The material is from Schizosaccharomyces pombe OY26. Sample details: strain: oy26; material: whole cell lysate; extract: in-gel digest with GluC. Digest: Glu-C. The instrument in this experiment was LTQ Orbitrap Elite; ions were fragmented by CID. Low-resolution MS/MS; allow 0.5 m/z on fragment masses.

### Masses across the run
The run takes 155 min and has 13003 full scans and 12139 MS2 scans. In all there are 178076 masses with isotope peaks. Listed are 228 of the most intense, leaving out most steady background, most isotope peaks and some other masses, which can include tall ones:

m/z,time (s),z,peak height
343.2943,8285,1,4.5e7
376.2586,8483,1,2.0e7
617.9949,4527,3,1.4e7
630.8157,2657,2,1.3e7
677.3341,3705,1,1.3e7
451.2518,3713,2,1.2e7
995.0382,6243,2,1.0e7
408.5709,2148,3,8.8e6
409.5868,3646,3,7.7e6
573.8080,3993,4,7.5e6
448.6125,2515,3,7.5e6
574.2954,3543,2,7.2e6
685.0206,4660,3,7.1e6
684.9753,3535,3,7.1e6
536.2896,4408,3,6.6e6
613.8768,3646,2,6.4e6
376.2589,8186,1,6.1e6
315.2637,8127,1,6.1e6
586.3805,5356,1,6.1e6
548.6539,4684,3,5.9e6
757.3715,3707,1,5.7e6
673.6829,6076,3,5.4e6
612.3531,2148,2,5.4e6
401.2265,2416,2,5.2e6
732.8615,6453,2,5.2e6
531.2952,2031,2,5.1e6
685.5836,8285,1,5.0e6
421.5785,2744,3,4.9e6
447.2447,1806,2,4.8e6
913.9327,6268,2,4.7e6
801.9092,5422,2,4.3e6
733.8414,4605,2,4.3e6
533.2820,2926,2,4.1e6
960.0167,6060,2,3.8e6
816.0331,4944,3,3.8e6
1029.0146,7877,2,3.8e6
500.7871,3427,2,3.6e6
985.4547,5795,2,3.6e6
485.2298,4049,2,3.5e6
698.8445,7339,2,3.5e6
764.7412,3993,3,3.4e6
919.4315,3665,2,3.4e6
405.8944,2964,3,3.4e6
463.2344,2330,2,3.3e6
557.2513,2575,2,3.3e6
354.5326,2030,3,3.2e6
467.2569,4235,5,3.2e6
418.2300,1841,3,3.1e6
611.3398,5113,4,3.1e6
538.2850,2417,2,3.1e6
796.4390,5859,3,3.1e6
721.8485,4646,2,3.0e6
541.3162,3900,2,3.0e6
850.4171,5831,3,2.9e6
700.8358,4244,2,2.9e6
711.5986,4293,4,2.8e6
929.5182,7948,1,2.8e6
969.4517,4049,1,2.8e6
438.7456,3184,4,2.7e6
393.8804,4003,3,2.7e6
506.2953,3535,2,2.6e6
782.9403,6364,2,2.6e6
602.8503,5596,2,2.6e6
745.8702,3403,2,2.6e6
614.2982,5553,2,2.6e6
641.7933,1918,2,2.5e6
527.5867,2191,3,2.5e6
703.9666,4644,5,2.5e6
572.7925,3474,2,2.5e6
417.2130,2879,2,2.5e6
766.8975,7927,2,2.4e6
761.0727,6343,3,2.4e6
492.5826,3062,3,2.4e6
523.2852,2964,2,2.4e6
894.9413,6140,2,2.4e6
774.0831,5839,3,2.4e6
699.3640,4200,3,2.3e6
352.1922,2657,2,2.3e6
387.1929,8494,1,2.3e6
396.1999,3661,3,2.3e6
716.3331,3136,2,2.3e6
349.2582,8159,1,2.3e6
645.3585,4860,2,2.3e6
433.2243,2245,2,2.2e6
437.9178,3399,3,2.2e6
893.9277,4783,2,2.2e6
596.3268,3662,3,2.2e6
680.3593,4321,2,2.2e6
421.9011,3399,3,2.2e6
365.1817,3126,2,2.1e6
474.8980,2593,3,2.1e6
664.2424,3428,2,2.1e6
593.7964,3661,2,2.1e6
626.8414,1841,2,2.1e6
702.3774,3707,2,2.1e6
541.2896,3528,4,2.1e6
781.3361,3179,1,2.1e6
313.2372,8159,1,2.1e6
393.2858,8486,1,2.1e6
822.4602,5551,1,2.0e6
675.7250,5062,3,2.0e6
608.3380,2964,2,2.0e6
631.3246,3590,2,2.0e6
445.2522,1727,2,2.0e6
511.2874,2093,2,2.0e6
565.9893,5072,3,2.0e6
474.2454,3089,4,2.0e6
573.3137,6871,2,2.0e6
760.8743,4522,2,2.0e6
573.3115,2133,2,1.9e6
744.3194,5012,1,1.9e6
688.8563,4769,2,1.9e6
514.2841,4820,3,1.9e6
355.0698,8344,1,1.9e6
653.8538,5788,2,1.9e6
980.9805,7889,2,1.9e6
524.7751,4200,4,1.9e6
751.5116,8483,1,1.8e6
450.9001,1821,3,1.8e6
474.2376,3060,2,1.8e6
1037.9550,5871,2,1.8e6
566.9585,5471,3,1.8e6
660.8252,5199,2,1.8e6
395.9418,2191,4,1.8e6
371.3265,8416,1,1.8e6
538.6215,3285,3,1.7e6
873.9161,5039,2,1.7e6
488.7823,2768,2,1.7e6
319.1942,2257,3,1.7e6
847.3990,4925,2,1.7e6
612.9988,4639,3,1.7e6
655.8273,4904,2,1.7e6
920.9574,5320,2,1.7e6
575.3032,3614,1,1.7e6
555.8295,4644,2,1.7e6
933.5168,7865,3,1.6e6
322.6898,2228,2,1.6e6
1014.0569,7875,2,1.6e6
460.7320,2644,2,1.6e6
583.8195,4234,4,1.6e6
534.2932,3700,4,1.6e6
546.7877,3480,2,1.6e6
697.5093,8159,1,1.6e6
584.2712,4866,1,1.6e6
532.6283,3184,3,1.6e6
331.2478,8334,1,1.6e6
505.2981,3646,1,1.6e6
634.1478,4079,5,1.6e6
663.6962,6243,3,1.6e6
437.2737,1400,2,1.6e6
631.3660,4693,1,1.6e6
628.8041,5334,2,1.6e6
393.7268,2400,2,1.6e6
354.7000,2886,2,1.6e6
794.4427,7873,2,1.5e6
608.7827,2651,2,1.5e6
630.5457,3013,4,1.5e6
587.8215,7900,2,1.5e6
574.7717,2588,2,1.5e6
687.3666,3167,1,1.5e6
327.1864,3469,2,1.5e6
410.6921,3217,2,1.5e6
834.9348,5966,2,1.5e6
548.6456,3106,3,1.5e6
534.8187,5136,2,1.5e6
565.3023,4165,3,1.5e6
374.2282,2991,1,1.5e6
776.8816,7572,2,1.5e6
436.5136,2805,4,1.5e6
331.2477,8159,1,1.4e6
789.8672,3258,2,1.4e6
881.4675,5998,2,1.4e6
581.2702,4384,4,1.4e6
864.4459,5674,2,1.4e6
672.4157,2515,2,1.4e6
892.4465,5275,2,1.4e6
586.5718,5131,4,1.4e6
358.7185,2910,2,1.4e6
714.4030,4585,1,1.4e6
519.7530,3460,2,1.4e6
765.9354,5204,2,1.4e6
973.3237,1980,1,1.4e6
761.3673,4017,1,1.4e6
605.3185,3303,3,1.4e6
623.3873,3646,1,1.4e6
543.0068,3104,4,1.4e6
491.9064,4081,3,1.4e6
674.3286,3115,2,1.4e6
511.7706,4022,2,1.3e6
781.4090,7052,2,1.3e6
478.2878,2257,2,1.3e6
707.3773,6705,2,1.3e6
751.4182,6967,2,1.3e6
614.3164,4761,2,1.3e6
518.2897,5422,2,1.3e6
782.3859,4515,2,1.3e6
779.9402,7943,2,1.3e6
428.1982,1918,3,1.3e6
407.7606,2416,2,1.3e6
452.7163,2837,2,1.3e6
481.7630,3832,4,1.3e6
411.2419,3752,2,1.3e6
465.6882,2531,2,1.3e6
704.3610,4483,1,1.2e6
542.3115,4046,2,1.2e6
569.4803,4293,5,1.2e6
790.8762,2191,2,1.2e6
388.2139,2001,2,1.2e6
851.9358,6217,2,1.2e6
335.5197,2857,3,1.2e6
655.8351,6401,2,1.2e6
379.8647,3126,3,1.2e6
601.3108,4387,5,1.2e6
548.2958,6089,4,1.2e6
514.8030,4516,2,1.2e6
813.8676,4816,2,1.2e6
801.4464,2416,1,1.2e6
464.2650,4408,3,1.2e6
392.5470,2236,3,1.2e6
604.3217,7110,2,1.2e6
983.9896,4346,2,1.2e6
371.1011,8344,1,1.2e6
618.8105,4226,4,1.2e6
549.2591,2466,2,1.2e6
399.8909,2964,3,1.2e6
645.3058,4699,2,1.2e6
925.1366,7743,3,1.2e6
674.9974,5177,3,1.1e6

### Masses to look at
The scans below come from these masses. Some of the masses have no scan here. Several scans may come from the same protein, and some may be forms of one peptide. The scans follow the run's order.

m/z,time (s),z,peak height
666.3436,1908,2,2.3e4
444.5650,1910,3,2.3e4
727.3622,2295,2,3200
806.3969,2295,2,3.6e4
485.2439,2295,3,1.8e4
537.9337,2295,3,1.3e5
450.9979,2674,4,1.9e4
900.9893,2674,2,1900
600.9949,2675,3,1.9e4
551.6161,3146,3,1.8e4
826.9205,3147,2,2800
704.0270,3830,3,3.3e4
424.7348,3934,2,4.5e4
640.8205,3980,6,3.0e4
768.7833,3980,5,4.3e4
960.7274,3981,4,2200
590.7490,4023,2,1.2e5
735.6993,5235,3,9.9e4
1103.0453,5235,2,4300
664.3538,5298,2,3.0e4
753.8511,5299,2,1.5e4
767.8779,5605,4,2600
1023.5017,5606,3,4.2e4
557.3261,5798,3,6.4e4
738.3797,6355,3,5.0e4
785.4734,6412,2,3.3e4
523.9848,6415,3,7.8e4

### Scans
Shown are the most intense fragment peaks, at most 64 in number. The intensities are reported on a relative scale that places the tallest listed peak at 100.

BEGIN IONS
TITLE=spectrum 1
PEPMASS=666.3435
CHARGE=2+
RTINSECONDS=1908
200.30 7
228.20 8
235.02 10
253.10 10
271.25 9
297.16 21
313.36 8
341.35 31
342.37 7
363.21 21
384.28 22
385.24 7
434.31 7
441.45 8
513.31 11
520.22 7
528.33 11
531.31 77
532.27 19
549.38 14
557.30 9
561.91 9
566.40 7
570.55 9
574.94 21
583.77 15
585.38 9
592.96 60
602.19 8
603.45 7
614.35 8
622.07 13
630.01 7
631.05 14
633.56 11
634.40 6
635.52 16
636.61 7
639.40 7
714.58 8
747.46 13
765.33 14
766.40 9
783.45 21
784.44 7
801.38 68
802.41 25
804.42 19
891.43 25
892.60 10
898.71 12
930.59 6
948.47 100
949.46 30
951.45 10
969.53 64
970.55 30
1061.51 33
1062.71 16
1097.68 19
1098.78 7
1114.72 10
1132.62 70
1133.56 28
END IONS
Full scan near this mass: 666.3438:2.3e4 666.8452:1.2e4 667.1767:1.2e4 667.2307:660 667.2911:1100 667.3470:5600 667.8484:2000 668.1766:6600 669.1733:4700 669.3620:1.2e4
Assignments: [(235.02, "y2 +SE"), (363.21, "y3 +K"), (434.31, "y4 +A"), (531.31, "y5 +P"), (747.46, "y7 +SE"), (804.42, "y8 +G"), (891.43, "y9 +S"), (948.47, "y10 +G"), (1061.51, "y11 +I"), (1132.62, "y12 +A"), (631.05, "y13++ +K"), (200.30, "b2 +AK"), (271.25, "b3 +A"), (384.28, "b4 +I"), (441.45, "b5 +G"), (528.33, "b6 +S"), (585.38, "b7 +G"), (801.38, "b9 +SE"), (969.53, "b11 +PA"), (1097.68, "b12 +K"), (549.38, "b12++"), (592.96, "b13++ +S"), (513.31, "y5-H2O"), (253.10, "b3-H2O"), (783.45, "b9-H2O"), (951.45, "b11-H2O"), (385.24, "b4 isotope"), (532.27, "y5 isotope"), (802.41, "b9 isotope"), (892.60, "y9 isotope"), (949.46, "y10 isotope"), (970.55, "b11 isotope"), (1098.78, "b12 isotope"), (1133.56, "y12 isotope")]
Likeliest peptide: AKAIGSGSEPAKSE
Confidence: almost certain, 99%
Source protein: Probable proteasome subunit alpha type-5 (pup2, Q9UT97)

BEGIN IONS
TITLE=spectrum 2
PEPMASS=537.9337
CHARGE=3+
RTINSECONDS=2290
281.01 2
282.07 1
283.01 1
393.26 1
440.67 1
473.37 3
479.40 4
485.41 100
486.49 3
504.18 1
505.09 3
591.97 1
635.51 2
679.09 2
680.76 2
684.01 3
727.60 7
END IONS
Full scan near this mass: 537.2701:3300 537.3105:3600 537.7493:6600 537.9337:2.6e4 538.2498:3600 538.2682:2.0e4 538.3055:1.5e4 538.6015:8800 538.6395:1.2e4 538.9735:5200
Assignments: [(635.51, "y12++"), (679.09, "y13++ +S"), (727.60, "y14++ +P"), (485.41, "y14+++")]
Likeliest peptide: SAPSSTKPAPDAKEPE
Confidence: highly likely, 90%
Source protein: Probable dihydrolipoyllysine-residue succinyltransferase component of 2-oxoglutarate dehydrogenase complex, mitochondrial (kgd2, O94681)

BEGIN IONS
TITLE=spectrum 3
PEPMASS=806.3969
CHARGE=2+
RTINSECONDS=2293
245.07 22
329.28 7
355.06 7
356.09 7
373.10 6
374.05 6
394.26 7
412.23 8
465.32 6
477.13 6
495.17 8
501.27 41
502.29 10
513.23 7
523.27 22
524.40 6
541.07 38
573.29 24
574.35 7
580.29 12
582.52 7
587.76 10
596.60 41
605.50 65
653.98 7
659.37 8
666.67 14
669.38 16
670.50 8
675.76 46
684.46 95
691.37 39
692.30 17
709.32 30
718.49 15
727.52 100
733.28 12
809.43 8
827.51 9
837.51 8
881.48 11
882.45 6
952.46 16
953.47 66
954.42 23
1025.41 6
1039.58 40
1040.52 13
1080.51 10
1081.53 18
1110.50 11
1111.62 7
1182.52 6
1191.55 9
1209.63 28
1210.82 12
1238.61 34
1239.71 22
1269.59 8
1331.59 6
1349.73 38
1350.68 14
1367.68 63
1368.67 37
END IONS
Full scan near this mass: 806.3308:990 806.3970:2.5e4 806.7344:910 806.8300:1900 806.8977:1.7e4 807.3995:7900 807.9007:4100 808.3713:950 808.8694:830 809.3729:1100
Assignments: [(245.07, "y2 +PE"), (374.05, "y3 +E"), (502.29, "y4 +K"), (573.29, "y5 +A"), (953.47, "y9"), (477.13, "y9++"), (1081.53, "y10 +K"), (1182.52, "y11 +T"), (1269.59, "y12 +S"), (727.52, "y14++ +PS"), (659.37, "b7"), (827.51, "b9 +PA"), (1039.58, "b11 +PD"), (1110.50, "b12 +A"), (1238.61, "b13 +K"), (1367.68, "b14 +E"), (684.46, "b14++"), (356.09, "y3-H2O"), (718.49, "y14-H2O++"), (412.23, "b5-H2O"), (513.23, "b6-H2O"), (809.43, "b9-H2O"), (1349.73, "b14-H2O"), (574.35, "y5 isotope"), (954.42, "y9 isotope"), (1040.52, "b11 isotope"), (1111.62, "b12 isotope"), (1239.71, "b13 isotope"), (1368.67, "b14 isotope")]
Likeliest peptide: SAPSSTKPAPDAKEPE
Confidence: almost certain, 99%
Source protein: Probable dihydrolipoyllysine-residue succinyltransferase component of 2-oxoglutarate dehydrogenase complex, mitochondrial (kgd2, O94681)

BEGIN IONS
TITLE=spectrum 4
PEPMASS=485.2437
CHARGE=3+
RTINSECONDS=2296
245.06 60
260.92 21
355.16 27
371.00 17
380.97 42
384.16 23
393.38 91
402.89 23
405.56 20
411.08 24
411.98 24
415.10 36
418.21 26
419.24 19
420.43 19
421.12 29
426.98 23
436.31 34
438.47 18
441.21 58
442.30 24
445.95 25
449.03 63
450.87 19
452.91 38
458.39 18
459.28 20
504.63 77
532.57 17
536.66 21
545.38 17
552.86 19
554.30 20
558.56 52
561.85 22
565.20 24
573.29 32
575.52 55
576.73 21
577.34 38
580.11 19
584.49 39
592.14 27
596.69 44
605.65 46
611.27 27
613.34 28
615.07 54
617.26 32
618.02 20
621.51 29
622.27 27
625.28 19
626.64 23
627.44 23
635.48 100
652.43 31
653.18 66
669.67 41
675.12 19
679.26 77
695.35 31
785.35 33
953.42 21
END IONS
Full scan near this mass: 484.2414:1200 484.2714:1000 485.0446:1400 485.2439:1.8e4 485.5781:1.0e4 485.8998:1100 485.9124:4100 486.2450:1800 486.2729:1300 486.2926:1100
Relative to scan 3, the neutral mass is about 158.07 Da lighter. The two peak together, so the shorter may have broken off the longer in the ion source. The peaks in common include scan 3's y2, y5 and y9. Shifted by that mass, divided by the ion's charge: scan 3's b14++ to 605.65 (b12++ here).
Assignments: [(245.06, "y2 +PE"), (573.29, "y5 +AKE"), (785.35, "y7 +PD"), (393.38, "y7++"), (953.42, "y9 +PA"), (592.14, "y11++ +TK"), (635.48, "y12++ +S"), (679.26, "y13++ +S"), (441.21, "b9++"), (605.65, "b12++ +AKE"), (384.16, "b8++ or y7-H2O++")]
Likeliest peptide: PSSTKPAPDAKEPE
Confidence: almost certain, 99%
Source protein: Probable dihydrolipoyllysine-residue succinyltransferase component of 2-oxoglutarate dehydrogenase complex, mitochondrial (kgd2, O94681)

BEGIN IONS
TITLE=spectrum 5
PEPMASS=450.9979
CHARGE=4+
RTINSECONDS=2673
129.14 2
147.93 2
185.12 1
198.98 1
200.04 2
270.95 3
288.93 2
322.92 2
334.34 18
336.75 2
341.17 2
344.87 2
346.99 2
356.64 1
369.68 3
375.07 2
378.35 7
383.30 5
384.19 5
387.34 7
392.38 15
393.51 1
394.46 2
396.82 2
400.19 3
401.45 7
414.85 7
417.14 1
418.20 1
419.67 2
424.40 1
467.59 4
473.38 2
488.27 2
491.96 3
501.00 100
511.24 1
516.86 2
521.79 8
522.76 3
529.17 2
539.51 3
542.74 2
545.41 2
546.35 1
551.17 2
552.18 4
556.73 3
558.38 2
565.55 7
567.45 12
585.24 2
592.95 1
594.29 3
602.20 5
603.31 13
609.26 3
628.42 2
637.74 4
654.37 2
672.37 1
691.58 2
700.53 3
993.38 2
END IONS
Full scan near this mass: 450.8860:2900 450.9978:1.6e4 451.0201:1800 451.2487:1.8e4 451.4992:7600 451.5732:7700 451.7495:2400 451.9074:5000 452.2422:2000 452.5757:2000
Assignments: [(501.00, "y9++"), (334.34, "y9+++"), (565.55, "y10++ +E"), (585.24, "b7"), (401.45, "b9++ +SE"), (567.45, "b7-H2O"), (392.38, "b9-H2O++")]
Likeliest peptide: AKAIGSGSEPAKSELVKE
Confidence: almost certain, 99%
Source protein: Probable proteasome subunit alpha type-5 (pup2, Q9UT97)

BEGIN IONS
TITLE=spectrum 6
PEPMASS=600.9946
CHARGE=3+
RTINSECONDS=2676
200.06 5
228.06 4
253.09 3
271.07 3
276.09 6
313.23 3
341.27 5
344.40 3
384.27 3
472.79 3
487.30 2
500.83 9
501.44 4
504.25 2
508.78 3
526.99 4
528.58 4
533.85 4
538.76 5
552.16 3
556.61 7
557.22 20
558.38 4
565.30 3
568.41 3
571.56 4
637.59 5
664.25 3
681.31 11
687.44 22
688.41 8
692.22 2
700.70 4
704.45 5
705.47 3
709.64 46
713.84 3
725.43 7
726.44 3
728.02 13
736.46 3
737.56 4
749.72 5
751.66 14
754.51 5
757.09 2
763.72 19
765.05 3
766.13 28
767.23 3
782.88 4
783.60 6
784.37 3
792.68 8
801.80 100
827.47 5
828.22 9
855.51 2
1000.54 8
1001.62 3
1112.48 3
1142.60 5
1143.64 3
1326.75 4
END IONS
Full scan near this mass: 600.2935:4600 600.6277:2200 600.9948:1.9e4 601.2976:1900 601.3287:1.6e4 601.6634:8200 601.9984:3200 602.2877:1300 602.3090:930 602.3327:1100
Relative to scan 1, the neutral mass is about 469.29 Da heavier. The peaks in common include scan 1's b2, b3 and b4. Shifted by that mass, divided by the ion's charge: that scan's b13++ to 827.47 (b17++ here), y2 to 704.45 (y6 here), y5 to 1000.54 (y9 here).
Assignments: [(276.09, "y2 +KE"), (704.45, "y6"), (1000.54, "y9 +PAK"), (500.83, "y9++"), (565.30, "y10++ +E"), (637.59, "y12++ +GS"), (681.31, "y13++ +S"), (709.64, "y14++ +G"), (766.13, "y15++ +I"), (801.80, "y16++ +A"), (200.06, "b2 +AK"), (271.07, "b3 +A"), (384.27, "b4 +I"), (763.72, "b16++"), (827.47, "b17++ +K"), (687.44, "y6-NH3"), (253.09, "b3-H2O"), (568.41, "b7-NH3"), (557.22, "a7 or y10-NH3++"), (688.41, "y6-NH3 isotope"), (1001.62, "y9 isotope")]
Likeliest peptide: AKAIGSGSEPAKSELVKE
Confidence: almost certain, 99%
Source protein: Probable proteasome subunit alpha type-5 (pup2, Q9UT97)

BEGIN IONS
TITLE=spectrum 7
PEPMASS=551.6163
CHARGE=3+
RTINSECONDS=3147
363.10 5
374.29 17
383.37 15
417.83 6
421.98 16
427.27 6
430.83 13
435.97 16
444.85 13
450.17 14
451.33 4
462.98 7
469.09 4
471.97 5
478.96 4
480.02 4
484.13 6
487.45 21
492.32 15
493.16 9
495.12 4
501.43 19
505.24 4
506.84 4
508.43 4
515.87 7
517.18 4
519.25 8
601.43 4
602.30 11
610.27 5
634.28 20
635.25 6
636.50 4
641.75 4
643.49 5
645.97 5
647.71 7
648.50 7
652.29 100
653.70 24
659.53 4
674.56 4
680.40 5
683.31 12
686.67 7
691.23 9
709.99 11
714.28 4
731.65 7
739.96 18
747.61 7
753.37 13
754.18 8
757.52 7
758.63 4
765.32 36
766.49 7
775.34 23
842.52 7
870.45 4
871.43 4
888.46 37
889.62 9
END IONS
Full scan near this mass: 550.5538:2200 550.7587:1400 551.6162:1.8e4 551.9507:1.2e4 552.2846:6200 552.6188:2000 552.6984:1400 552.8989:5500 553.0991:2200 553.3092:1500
Assignments: [(363.10, "y3 +KSE"), (450.17, "y4 +S"), (652.29, "y6 +DS"), (765.32, "y7 +L"), (383.37, "y7++"), (683.31, "y13++"), (739.96, "y14++ +L"), (775.34, "b8"), (888.46, "b9 +L"), (444.85, "b9++"), (501.43, "b10++ +L"), (602.30, "b12++ +DS"), (709.99, "b14++ +SK"), (753.37, "b15++ +S"), (519.25, "y5-H2O"), (634.28, "y6-H2O"), (430.83, "y8-H2O++"), (870.45, "b9-H2O"), (492.32, "b10-H2O++"), (451.33, "y4 isotope"), (766.49, "y7 isotope"), (889.62, "b9 isotope")]
Likeliest peptide: SSLAKSNSLLDSSKSE
Confidence: almost certain, 99%
Source protein: Uncharacterized protein C3G9.05 (SPAC3G9.05, O42869)

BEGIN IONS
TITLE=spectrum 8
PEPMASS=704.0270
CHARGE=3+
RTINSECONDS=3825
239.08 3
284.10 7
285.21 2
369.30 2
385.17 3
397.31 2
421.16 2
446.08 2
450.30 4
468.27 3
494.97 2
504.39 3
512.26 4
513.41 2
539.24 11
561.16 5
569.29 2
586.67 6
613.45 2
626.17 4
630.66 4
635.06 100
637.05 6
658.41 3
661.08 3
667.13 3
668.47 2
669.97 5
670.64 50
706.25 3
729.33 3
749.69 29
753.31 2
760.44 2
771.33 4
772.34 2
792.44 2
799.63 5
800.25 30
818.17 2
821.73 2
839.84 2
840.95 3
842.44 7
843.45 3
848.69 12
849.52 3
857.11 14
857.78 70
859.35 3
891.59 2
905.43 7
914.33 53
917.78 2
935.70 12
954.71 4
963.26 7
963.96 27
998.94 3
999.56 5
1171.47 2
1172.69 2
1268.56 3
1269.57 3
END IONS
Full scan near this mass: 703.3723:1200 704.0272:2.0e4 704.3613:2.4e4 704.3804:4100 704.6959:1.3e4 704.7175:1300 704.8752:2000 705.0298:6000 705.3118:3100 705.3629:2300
Assignments: [(1171.47, "y12"), (1268.56, "y13 +P"), (635.06, "y13++"), (670.64, "y14++ +A"), (749.69, "y16++ +SA"), (800.25, "y17++ +T"), (857.78, "y18++ +D"), (914.33, "y19++ +I"), (963.96, "y20++ +V"), (998.94, "y21++ +A"), (284.10, "b3 +IAV"), (512.26, "b5 +ID"), (613.45, "b6 +T"), (771.33, "b8 +SA"), (842.44, "b9 +A"), (848.69, "y18-H2O++ or y18-NH3++"), (513.41, "b5 isotope"), (772.34, "b8 isotope"), (843.45, "b9 isotope"), (1269.57, "y13 isotope")]
Likeliest peptide: IAVIDTSAAPPEGGSAGPKKDE
Confidence: highly likely, 90%
Source protein: Probable dihydrolipoyllysine-residue succinyltransferase component of 2-oxoglutarate dehydrogenase complex, mitochondrial (kgd2, O94681)

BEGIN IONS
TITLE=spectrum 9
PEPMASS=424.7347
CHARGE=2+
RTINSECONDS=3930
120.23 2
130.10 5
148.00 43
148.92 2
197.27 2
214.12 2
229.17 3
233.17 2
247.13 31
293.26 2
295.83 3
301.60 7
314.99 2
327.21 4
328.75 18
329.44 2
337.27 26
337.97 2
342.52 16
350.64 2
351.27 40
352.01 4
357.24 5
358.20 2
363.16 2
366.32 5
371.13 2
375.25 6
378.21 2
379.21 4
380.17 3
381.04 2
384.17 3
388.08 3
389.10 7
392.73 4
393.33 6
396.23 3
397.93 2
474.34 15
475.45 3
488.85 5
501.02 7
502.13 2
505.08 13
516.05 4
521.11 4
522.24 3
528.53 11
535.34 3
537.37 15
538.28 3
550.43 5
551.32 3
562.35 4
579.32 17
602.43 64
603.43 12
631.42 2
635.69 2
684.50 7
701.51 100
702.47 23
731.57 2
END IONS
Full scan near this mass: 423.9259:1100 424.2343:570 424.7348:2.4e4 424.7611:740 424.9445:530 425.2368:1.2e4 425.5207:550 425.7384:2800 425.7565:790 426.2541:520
Assignments: [(148.00, "y1 +E"), (247.13, "y2 +V"), (375.25, "y3 +Q"), (214.12, "b2 +GR"), (327.21, "b3 +L"), (474.34, "b4 +F"), (602.43, "b5 +Q"), (701.51, "b6 +V"), (351.27, "b6++"), (130.10, "y1-H2O"), (229.17, "y2-H2O"), (357.24, "y3-H2O"), (684.50, "b6-NH3"), (120.23, "Imm-F"), (475.45, "b4 isotope"), (603.43, "b5 isotope"), (702.47, "b6 isotope")]
Likeliest peptide: GRLFQVE
Confidence: almost certain, 99%
Source protein: Probable proteasome subunit alpha type-5 (pup2, Q9UT97)

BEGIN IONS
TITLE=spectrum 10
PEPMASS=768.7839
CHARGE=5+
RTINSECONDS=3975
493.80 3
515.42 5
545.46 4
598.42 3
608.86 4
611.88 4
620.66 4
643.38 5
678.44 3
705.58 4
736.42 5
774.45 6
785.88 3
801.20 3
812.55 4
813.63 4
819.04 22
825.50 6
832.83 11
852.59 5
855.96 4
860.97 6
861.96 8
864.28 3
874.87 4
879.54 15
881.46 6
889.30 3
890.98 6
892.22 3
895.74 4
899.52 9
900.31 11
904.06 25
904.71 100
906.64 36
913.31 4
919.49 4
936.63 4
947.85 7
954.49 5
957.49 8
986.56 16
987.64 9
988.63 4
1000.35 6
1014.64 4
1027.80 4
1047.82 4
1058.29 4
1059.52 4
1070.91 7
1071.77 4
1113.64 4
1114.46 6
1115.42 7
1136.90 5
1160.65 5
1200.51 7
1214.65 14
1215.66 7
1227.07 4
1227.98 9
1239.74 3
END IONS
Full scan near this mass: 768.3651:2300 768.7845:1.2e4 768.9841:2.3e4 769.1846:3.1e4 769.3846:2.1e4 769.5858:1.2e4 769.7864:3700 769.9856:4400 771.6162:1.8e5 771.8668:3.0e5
Assignments: [(774.45, "y7"), (986.56, "y9 +PD"), (1214.65, "y11 +PM"), (643.38, "y6-H2O"), (825.50, "b9-H2O"), (987.64, "y9 isotope"), (1215.66, "y11 isotope")]
Likeliest peptide: VKTADADAAKDLSTPQDSSKPIEEKPMPDLGAEQKE
Confidence: highly likely, 90%
Source protein: Probable dihydrolipoyllysine-residue succinyltransferase component of 2-oxoglutarate dehydrogenase complex, mitochondrial (kgd2, O94681)

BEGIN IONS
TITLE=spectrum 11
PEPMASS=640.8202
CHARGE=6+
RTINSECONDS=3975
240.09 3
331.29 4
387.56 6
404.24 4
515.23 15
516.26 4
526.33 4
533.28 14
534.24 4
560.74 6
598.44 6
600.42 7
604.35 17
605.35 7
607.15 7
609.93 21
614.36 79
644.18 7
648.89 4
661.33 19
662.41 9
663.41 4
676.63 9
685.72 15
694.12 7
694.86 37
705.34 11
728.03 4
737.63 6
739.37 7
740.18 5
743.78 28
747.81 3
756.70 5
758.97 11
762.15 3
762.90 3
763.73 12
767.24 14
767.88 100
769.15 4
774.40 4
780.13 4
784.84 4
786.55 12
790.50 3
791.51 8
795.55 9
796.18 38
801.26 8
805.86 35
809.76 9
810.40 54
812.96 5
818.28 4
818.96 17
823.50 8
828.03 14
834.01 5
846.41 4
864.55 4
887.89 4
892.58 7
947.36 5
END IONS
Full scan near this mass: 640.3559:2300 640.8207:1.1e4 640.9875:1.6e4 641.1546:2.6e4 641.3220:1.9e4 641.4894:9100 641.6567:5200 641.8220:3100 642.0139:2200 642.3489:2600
Assignments: [(404.24, "y3 +QKE"), (533.28, "y4 +E"), (604.35, "y5 +A"), (661.33, "y6 +G"), (774.40, "y7 +L"), (705.34, "y19+++"), (515.23, "b5 or y4-H2O"), (534.24, "y4 isotope"), (605.35, "y5 isotope"), (662.41, "y6 isotope")]
Likeliest peptide: VKTADADAAKDLSTPQDSSKPIEEKPMPDLGAEQKE
Confidence: highly likely, 90%
Source protein: Probable dihydrolipoyllysine-residue succinyltransferase component of 2-oxoglutarate dehydrogenase complex, mitochondrial (kgd2, O94681)

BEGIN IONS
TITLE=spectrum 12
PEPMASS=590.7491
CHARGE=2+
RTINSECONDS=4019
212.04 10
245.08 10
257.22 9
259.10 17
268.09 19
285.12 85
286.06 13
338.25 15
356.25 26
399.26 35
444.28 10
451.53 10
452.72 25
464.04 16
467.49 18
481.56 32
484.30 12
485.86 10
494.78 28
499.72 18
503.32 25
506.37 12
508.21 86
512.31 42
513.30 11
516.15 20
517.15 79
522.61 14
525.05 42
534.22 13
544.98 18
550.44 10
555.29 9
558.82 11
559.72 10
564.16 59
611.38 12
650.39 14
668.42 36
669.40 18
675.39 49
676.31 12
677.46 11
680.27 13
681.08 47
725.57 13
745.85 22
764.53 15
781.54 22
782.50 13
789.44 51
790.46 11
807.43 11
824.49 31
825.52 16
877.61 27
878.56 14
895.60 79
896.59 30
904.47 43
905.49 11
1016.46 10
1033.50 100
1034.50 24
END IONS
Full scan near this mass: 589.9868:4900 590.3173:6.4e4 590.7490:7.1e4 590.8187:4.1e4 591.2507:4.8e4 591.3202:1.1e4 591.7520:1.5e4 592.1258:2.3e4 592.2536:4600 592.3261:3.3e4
Assignments: [(506.37, "y4"), (399.26, "b4"), (512.31, "b5 +I"), (675.39, "b6 +Y"), (789.44, "b7 +N"), (904.47, "b8 +D"), (1033.50, "b9 +E"), (1016.46, "b9-NH3"), (484.30, "a5"), (513.30, "b5 isotope"), (676.31, "b6 isotope"), (790.46, "b7 isotope"), (905.49, "b8 isotope"), (1034.50, "b9 isotope")]
Likeliest peptide: GGFHIYNDEE
Confidence: almost certain, 99%
Source protein: Probable proteasome subunit alpha type-5 (pup2, Q9UT97)

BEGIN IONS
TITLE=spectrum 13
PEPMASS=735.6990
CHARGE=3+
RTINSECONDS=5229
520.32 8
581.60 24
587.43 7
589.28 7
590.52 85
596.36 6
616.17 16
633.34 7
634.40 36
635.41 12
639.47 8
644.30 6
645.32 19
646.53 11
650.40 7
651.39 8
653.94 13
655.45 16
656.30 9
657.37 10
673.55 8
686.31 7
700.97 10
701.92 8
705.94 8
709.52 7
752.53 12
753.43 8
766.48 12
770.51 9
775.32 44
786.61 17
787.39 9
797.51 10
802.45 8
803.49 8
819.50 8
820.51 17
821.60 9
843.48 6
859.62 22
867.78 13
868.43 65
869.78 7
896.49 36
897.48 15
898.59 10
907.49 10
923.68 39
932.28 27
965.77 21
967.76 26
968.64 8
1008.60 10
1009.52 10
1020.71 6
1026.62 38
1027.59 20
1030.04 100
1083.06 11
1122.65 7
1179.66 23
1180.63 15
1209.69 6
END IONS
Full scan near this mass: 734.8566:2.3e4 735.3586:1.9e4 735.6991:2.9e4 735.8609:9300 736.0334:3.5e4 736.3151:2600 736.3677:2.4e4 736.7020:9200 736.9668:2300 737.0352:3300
Assignments: [(520.32, "y4"), (634.40, "y5 +N"), (896.49, "y7 +YV"), (1179.66, "y10 +PGE"), (590.52, "y10++"), (775.32, "y13++ +LKQ"), (932.28, "y15++ +QW"), (967.76, "y16++ +A"), (657.37, "b6"), (770.51, "b7 +L"), (1026.62, "b9 +KQ"), (655.45, "b12++ +PGE"), (786.61, "b14++ +YV"), (843.48, "b15++ +N"), (907.49, "b16++ +K"), (709.52, "y12-H2O++"), (752.53, "b7-H2O"), (1020.71, "b18-H2O++"), (1008.60, "b9-H2O or y8-NH3"), (635.41, "y5 isotope"), (897.48, "y7 isotope"), (1027.59, "b9 isotope")]
Likeliest peptide: GTLAQWLKQPGEYVNKDEE
Confidence: almost certain, 99%
Source protein: Probable dihydrolipoyllysine-residue succinyltransferase component of 2-oxoglutarate dehydrogenase complex, mitochondrial (kgd2, O94681)

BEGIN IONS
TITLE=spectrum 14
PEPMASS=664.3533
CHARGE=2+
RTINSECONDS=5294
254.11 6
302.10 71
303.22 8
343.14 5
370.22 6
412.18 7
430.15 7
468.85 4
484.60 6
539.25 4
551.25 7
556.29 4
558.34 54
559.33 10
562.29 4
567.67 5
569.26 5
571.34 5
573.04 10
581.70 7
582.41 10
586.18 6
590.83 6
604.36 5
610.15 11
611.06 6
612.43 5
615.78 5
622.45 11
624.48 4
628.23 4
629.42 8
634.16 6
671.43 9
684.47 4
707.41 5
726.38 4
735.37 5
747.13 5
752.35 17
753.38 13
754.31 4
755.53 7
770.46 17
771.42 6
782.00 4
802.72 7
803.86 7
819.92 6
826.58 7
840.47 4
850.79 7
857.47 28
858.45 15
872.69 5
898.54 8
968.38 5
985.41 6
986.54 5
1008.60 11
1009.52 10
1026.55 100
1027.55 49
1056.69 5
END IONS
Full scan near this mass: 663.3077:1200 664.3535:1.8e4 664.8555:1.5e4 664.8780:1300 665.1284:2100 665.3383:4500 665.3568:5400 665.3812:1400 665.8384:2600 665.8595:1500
Against scan 13, the neutral mass is about 877.38 Da lighter. Recurring here: scan 13's b7 and b9. Moved by the same mass: scan 13's y10 to 302.10 (y3 here).
Assignments: [(302.10, "y3 +PGE"), (430.15, "y4 +Q"), (558.34, "y5 +K"), (671.43, "y6 +L"), (857.47, "y7 +W"), (343.14, "b4"), (770.46, "b7 +QWL"), (898.54, "b8 +K"), (1026.55, "b9 +Q"), (412.18, "y4-H2O"), (840.47, "y7-NH3"), (254.11, "b3-H2O"), (752.35, "b7-H2O"), (1008.60, "b9-H2O"), (559.33, "y5 isotope"), (771.42, "b7 isotope"), (858.45, "y7 isotope"), (1027.55, "b9 isotope")]
Likeliest peptide: GTLAQWLKQPGE
Confidence: almost certain, 99%
Source protein: Probable dihydrolipoyllysine-residue succinyltransferase component of 2-oxoglutarate dehydrogenase complex, mitochondrial (kgd2, O94681)

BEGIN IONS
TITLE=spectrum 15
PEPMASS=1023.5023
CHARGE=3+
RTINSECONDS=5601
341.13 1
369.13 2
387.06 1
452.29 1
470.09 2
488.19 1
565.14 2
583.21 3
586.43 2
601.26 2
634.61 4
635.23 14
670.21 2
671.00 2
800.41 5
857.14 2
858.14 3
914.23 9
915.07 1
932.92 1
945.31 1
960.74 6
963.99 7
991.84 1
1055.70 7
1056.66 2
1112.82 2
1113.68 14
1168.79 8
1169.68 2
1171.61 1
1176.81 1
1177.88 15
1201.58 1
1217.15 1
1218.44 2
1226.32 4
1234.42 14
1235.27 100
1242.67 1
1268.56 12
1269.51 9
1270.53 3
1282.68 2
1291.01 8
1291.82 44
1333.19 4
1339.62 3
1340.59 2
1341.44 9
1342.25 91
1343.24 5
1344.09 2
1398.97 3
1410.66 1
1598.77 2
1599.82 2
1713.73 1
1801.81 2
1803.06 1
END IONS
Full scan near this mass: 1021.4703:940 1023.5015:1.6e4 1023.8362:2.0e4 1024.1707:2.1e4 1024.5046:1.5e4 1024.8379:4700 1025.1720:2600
Against scan 8, this peptide measures about 958.43 Da heavier. Recurring here: scan 8's y13, y13++ and y19++.
Assignments: [(1268.56, "y13"), (635.23, "y13++"), (1410.66, "y15 +AA"), (1598.77, "y17 +TS"), (914.23, "y19++ +ID"), (1055.70, "y22++ +IAV"), (1234.42, "y25++ +DQD"), (1291.01, "y26++ +I"), (1341.44, "y27++ +T"), (583.21, "b6-H2O"), (1269.51, "y13 isotope"), (1599.82, "y17 isotope")]
Likeliest peptide: GDTITIDQDIAVIDTSAAPPEGGSAGPKKDE
Confidence: highly likely, 90%
Source protein: Probable dihydrolipoyllysine-residue succinyltransferase component of 2-oxoglutarate dehydrogenase complex, mitochondrial (kgd2, O94681)

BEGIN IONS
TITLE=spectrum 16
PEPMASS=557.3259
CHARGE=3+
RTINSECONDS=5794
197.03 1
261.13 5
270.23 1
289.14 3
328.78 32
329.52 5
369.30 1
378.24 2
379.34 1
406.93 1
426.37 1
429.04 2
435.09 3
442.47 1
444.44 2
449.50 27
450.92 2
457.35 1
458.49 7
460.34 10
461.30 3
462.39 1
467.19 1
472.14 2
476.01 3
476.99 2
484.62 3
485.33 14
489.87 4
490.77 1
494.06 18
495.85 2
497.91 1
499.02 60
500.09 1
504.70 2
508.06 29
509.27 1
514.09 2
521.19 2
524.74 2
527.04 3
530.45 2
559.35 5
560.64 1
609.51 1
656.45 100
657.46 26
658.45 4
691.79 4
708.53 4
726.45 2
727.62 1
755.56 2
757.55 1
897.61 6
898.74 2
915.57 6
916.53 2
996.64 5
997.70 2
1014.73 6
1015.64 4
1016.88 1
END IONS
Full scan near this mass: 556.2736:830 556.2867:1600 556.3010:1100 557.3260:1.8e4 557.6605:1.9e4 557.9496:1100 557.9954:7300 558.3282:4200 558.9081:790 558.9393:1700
Assignments: no ion series assigned
Likeliest peptide: not identified

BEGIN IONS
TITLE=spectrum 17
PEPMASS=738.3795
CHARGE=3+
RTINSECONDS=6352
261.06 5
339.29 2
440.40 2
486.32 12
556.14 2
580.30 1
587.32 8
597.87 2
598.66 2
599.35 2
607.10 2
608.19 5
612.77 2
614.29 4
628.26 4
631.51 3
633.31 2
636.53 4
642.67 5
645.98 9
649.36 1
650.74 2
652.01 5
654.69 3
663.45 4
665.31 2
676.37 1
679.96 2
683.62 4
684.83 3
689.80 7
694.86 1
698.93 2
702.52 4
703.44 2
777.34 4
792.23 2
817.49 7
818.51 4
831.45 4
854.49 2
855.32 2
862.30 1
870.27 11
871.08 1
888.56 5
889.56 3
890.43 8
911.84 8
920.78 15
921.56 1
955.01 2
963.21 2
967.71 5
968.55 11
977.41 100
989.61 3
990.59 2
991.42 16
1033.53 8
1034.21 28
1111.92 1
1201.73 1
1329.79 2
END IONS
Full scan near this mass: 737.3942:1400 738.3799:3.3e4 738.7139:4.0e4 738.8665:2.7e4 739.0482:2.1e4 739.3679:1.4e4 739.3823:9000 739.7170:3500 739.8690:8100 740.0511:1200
Assignments: [(261.06, "y2 +IE"), (631.51, "y5 +RTI"), (702.52, "y6 +A"), (817.49, "y7 +D"), (888.56, "y8 +A"), (989.61, "y9 +T"), (854.49, "b8"), (967.71, "b9 +I"), (663.45, "b13++"), (870.27, "b17++"), (920.78, "b18++ +T"), (977.41, "b19++ +I"), (1033.53, "b20++ +I"), (486.32, "y9-H2O++"), (645.98, "b19-H2O+++"), (703.44, "y6 isotope"), (818.51, "y7 isotope"), (889.56, "y8 isotope"), (990.59, "y9 isotope")]
Likeliest peptide: IDSHIGC[Carbamidomethyl]AISGLTADARTIIE
Confidence: almost certain, 99%
Source protein: Probable proteasome subunit alpha type-5 (pup2, Q9UT97)

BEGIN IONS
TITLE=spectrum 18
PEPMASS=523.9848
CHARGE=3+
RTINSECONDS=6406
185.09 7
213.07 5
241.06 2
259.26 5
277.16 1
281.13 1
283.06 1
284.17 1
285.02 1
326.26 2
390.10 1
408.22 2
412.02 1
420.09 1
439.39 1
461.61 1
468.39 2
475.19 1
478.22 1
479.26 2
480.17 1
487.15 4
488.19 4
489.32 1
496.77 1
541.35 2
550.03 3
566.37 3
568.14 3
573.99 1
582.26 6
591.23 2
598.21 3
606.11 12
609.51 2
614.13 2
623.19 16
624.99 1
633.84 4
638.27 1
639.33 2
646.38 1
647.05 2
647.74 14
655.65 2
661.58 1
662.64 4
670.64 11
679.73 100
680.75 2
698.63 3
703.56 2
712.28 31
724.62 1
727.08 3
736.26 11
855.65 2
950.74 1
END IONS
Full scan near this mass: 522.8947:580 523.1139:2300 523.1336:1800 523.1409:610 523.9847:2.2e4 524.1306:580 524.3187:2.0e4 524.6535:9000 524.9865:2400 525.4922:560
Assignments: [(566.37, "y9++"), (623.19, "y10++ +L"), (679.73, "y11++ +I"), (736.26, "y12++ +L"), (213.07, "b2 +VL"), (326.26, "b3 +I"), (647.74, "b11++"), (712.28, "b12++ +E"), (670.64, "y11-H2O++"), (727.08, "y12-H2O++"), (185.09, "a2")]
Likeliest peptide: VLILKVLRQVMEE
Confidence: almost certain, 99%
Source protein: Probable proteasome subunit alpha type-5 (pup2, Q9UT97)

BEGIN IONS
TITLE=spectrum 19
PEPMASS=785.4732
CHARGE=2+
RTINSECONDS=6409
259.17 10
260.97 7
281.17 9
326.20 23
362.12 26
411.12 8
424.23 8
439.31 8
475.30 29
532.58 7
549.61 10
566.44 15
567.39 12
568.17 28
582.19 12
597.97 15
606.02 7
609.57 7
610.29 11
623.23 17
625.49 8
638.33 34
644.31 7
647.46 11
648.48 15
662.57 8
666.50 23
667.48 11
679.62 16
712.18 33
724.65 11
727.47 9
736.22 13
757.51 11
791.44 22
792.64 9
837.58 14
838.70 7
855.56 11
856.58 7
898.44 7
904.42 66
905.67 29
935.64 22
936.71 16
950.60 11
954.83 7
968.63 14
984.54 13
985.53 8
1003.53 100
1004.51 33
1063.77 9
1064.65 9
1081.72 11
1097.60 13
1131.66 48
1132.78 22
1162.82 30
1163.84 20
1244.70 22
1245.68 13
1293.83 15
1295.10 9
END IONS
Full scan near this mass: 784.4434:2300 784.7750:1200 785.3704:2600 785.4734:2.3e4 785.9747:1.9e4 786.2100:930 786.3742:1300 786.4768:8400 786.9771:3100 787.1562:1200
Same neutral mass as scan 18, at another charge and at about the same time. Shared peaks include scan 18's b3, b11++, b12++, y9++, y11++ and y12++.
Assignments: [(791.44, "y6"), (904.42, "y7 +L"), (1003.53, "y8 +V"), (1131.66, "y9 +K"), (566.44, "y9++"), (1244.70, "y10 +L"), (679.62, "y11++ +I"), (736.22, "y12++ +L"), (326.20, "b3 +VLI"), (439.31, "b4 +L"), (567.39, "b5 +K"), (666.50, "b6 +V"), (935.64, "b8 +LR"), (1063.77, "b9 +Q"), (532.58, "b9++"), (1162.82, "b10 +V"), (1293.83, "b11 +M"), (647.46, "b11++"), (712.18, "b12++ +E"), (648.48, "b6-H2O"), (667.48, "b6 isotope"), (936.71, "b8 isotope"), (1004.51, "y8 isotope"), (1132.78, "y9 isotope"), (1163.84, "b10 isotope"), (1245.68, "y10 isotope")]
Likeliest peptide: VLILKVLRQVMEE
Confidence: almost certain, 99%
Source protein: Probable proteasome subunit alpha type-5 (pup2, Q9UT97)

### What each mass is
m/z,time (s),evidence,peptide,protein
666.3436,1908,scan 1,AKAIGSGSEPAKSE,pup2
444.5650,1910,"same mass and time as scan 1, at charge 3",AKAIGSGSEPAKSE,pup2
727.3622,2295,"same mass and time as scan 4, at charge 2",PSSTKPAPDAKEPE,kgd2
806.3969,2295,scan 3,SAPSSTKPAPDAKEPE,kgd2
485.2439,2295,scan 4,PSSTKPAPDAKEPE,kgd2
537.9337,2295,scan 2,SAPSSTKPAPDAKEPE,kgd2
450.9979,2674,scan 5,AKAIGSGSEPAKSELVKE,pup2
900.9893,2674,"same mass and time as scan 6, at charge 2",AKAIGSGSEPAKSELVKE,pup2
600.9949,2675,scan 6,AKAIGSGSEPAKSELVKE,pup2
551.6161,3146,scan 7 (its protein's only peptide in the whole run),SSLAKSNSLLDSSKSE,SPAC3G9.05 (rests on one peptide)
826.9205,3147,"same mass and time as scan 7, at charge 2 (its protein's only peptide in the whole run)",SSLAKSNSLLDSSKSE,SPAC3G9.05 (rests on one peptide)
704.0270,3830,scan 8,IAVIDTSAAPPEGGSAGPKKDE,kgd2
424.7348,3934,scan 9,GRLFQVE,pup2
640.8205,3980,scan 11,VKTADADAAKDLSTPQDSSKPIEEKPMPDLGAEQKE,kgd2
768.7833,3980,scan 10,VKTADADAAKDLSTPQDSSKPIEEKPMPDLGAEQKE,kgd2
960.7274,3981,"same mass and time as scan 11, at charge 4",VKTADADAAKDLSTPQDSSKPIEEKPMPDLGAEQKE,kgd2
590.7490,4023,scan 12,GGFHIYNDEE,pup2
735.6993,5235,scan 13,GTLAQWLKQPGEYVNKDEE,kgd2
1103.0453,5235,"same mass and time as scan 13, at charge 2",GTLAQWLKQPGEYVNKDEE,kgd2
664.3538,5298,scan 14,GTLAQWLKQPGE,kgd2
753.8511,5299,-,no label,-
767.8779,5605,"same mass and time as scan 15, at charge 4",GDTITIDQDIAVIDTSAAPPEGGSAGPKKDE,kgd2
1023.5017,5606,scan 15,GDTITIDQDIAVIDTSAAPPEGGSAGPKKDE,kgd2
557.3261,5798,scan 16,no label,-
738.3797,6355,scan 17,IDSHIGC[Carbamidomethyl]AISGLTADARTIIE,pup2
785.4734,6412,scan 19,VLILKVLRQVMEE,pup2
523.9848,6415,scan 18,VLILKVLRQVMEE,pup2

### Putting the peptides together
- Scans 1, 5, 6, 9, 12, 17, 18 and 19: 6 peptides of Probable proteasome subunit alpha type-5 (pup2, Q9UT97). These scans cover residues 19-25, 70-90, 168-185, 197-209 and 225-234 of its 247 residues.
- Scans 2, 3, 4, 8, 10, 11, 13, 14 and 15: 7 peptides of Probable dihydrolipoyllysine-residue succinyltransferase component of 2-oxoglutarate dehydrogenase complex, mitochondrial (kgd2, O94681). These scans cover residues 57-75 and 104-186 of its 452 residues.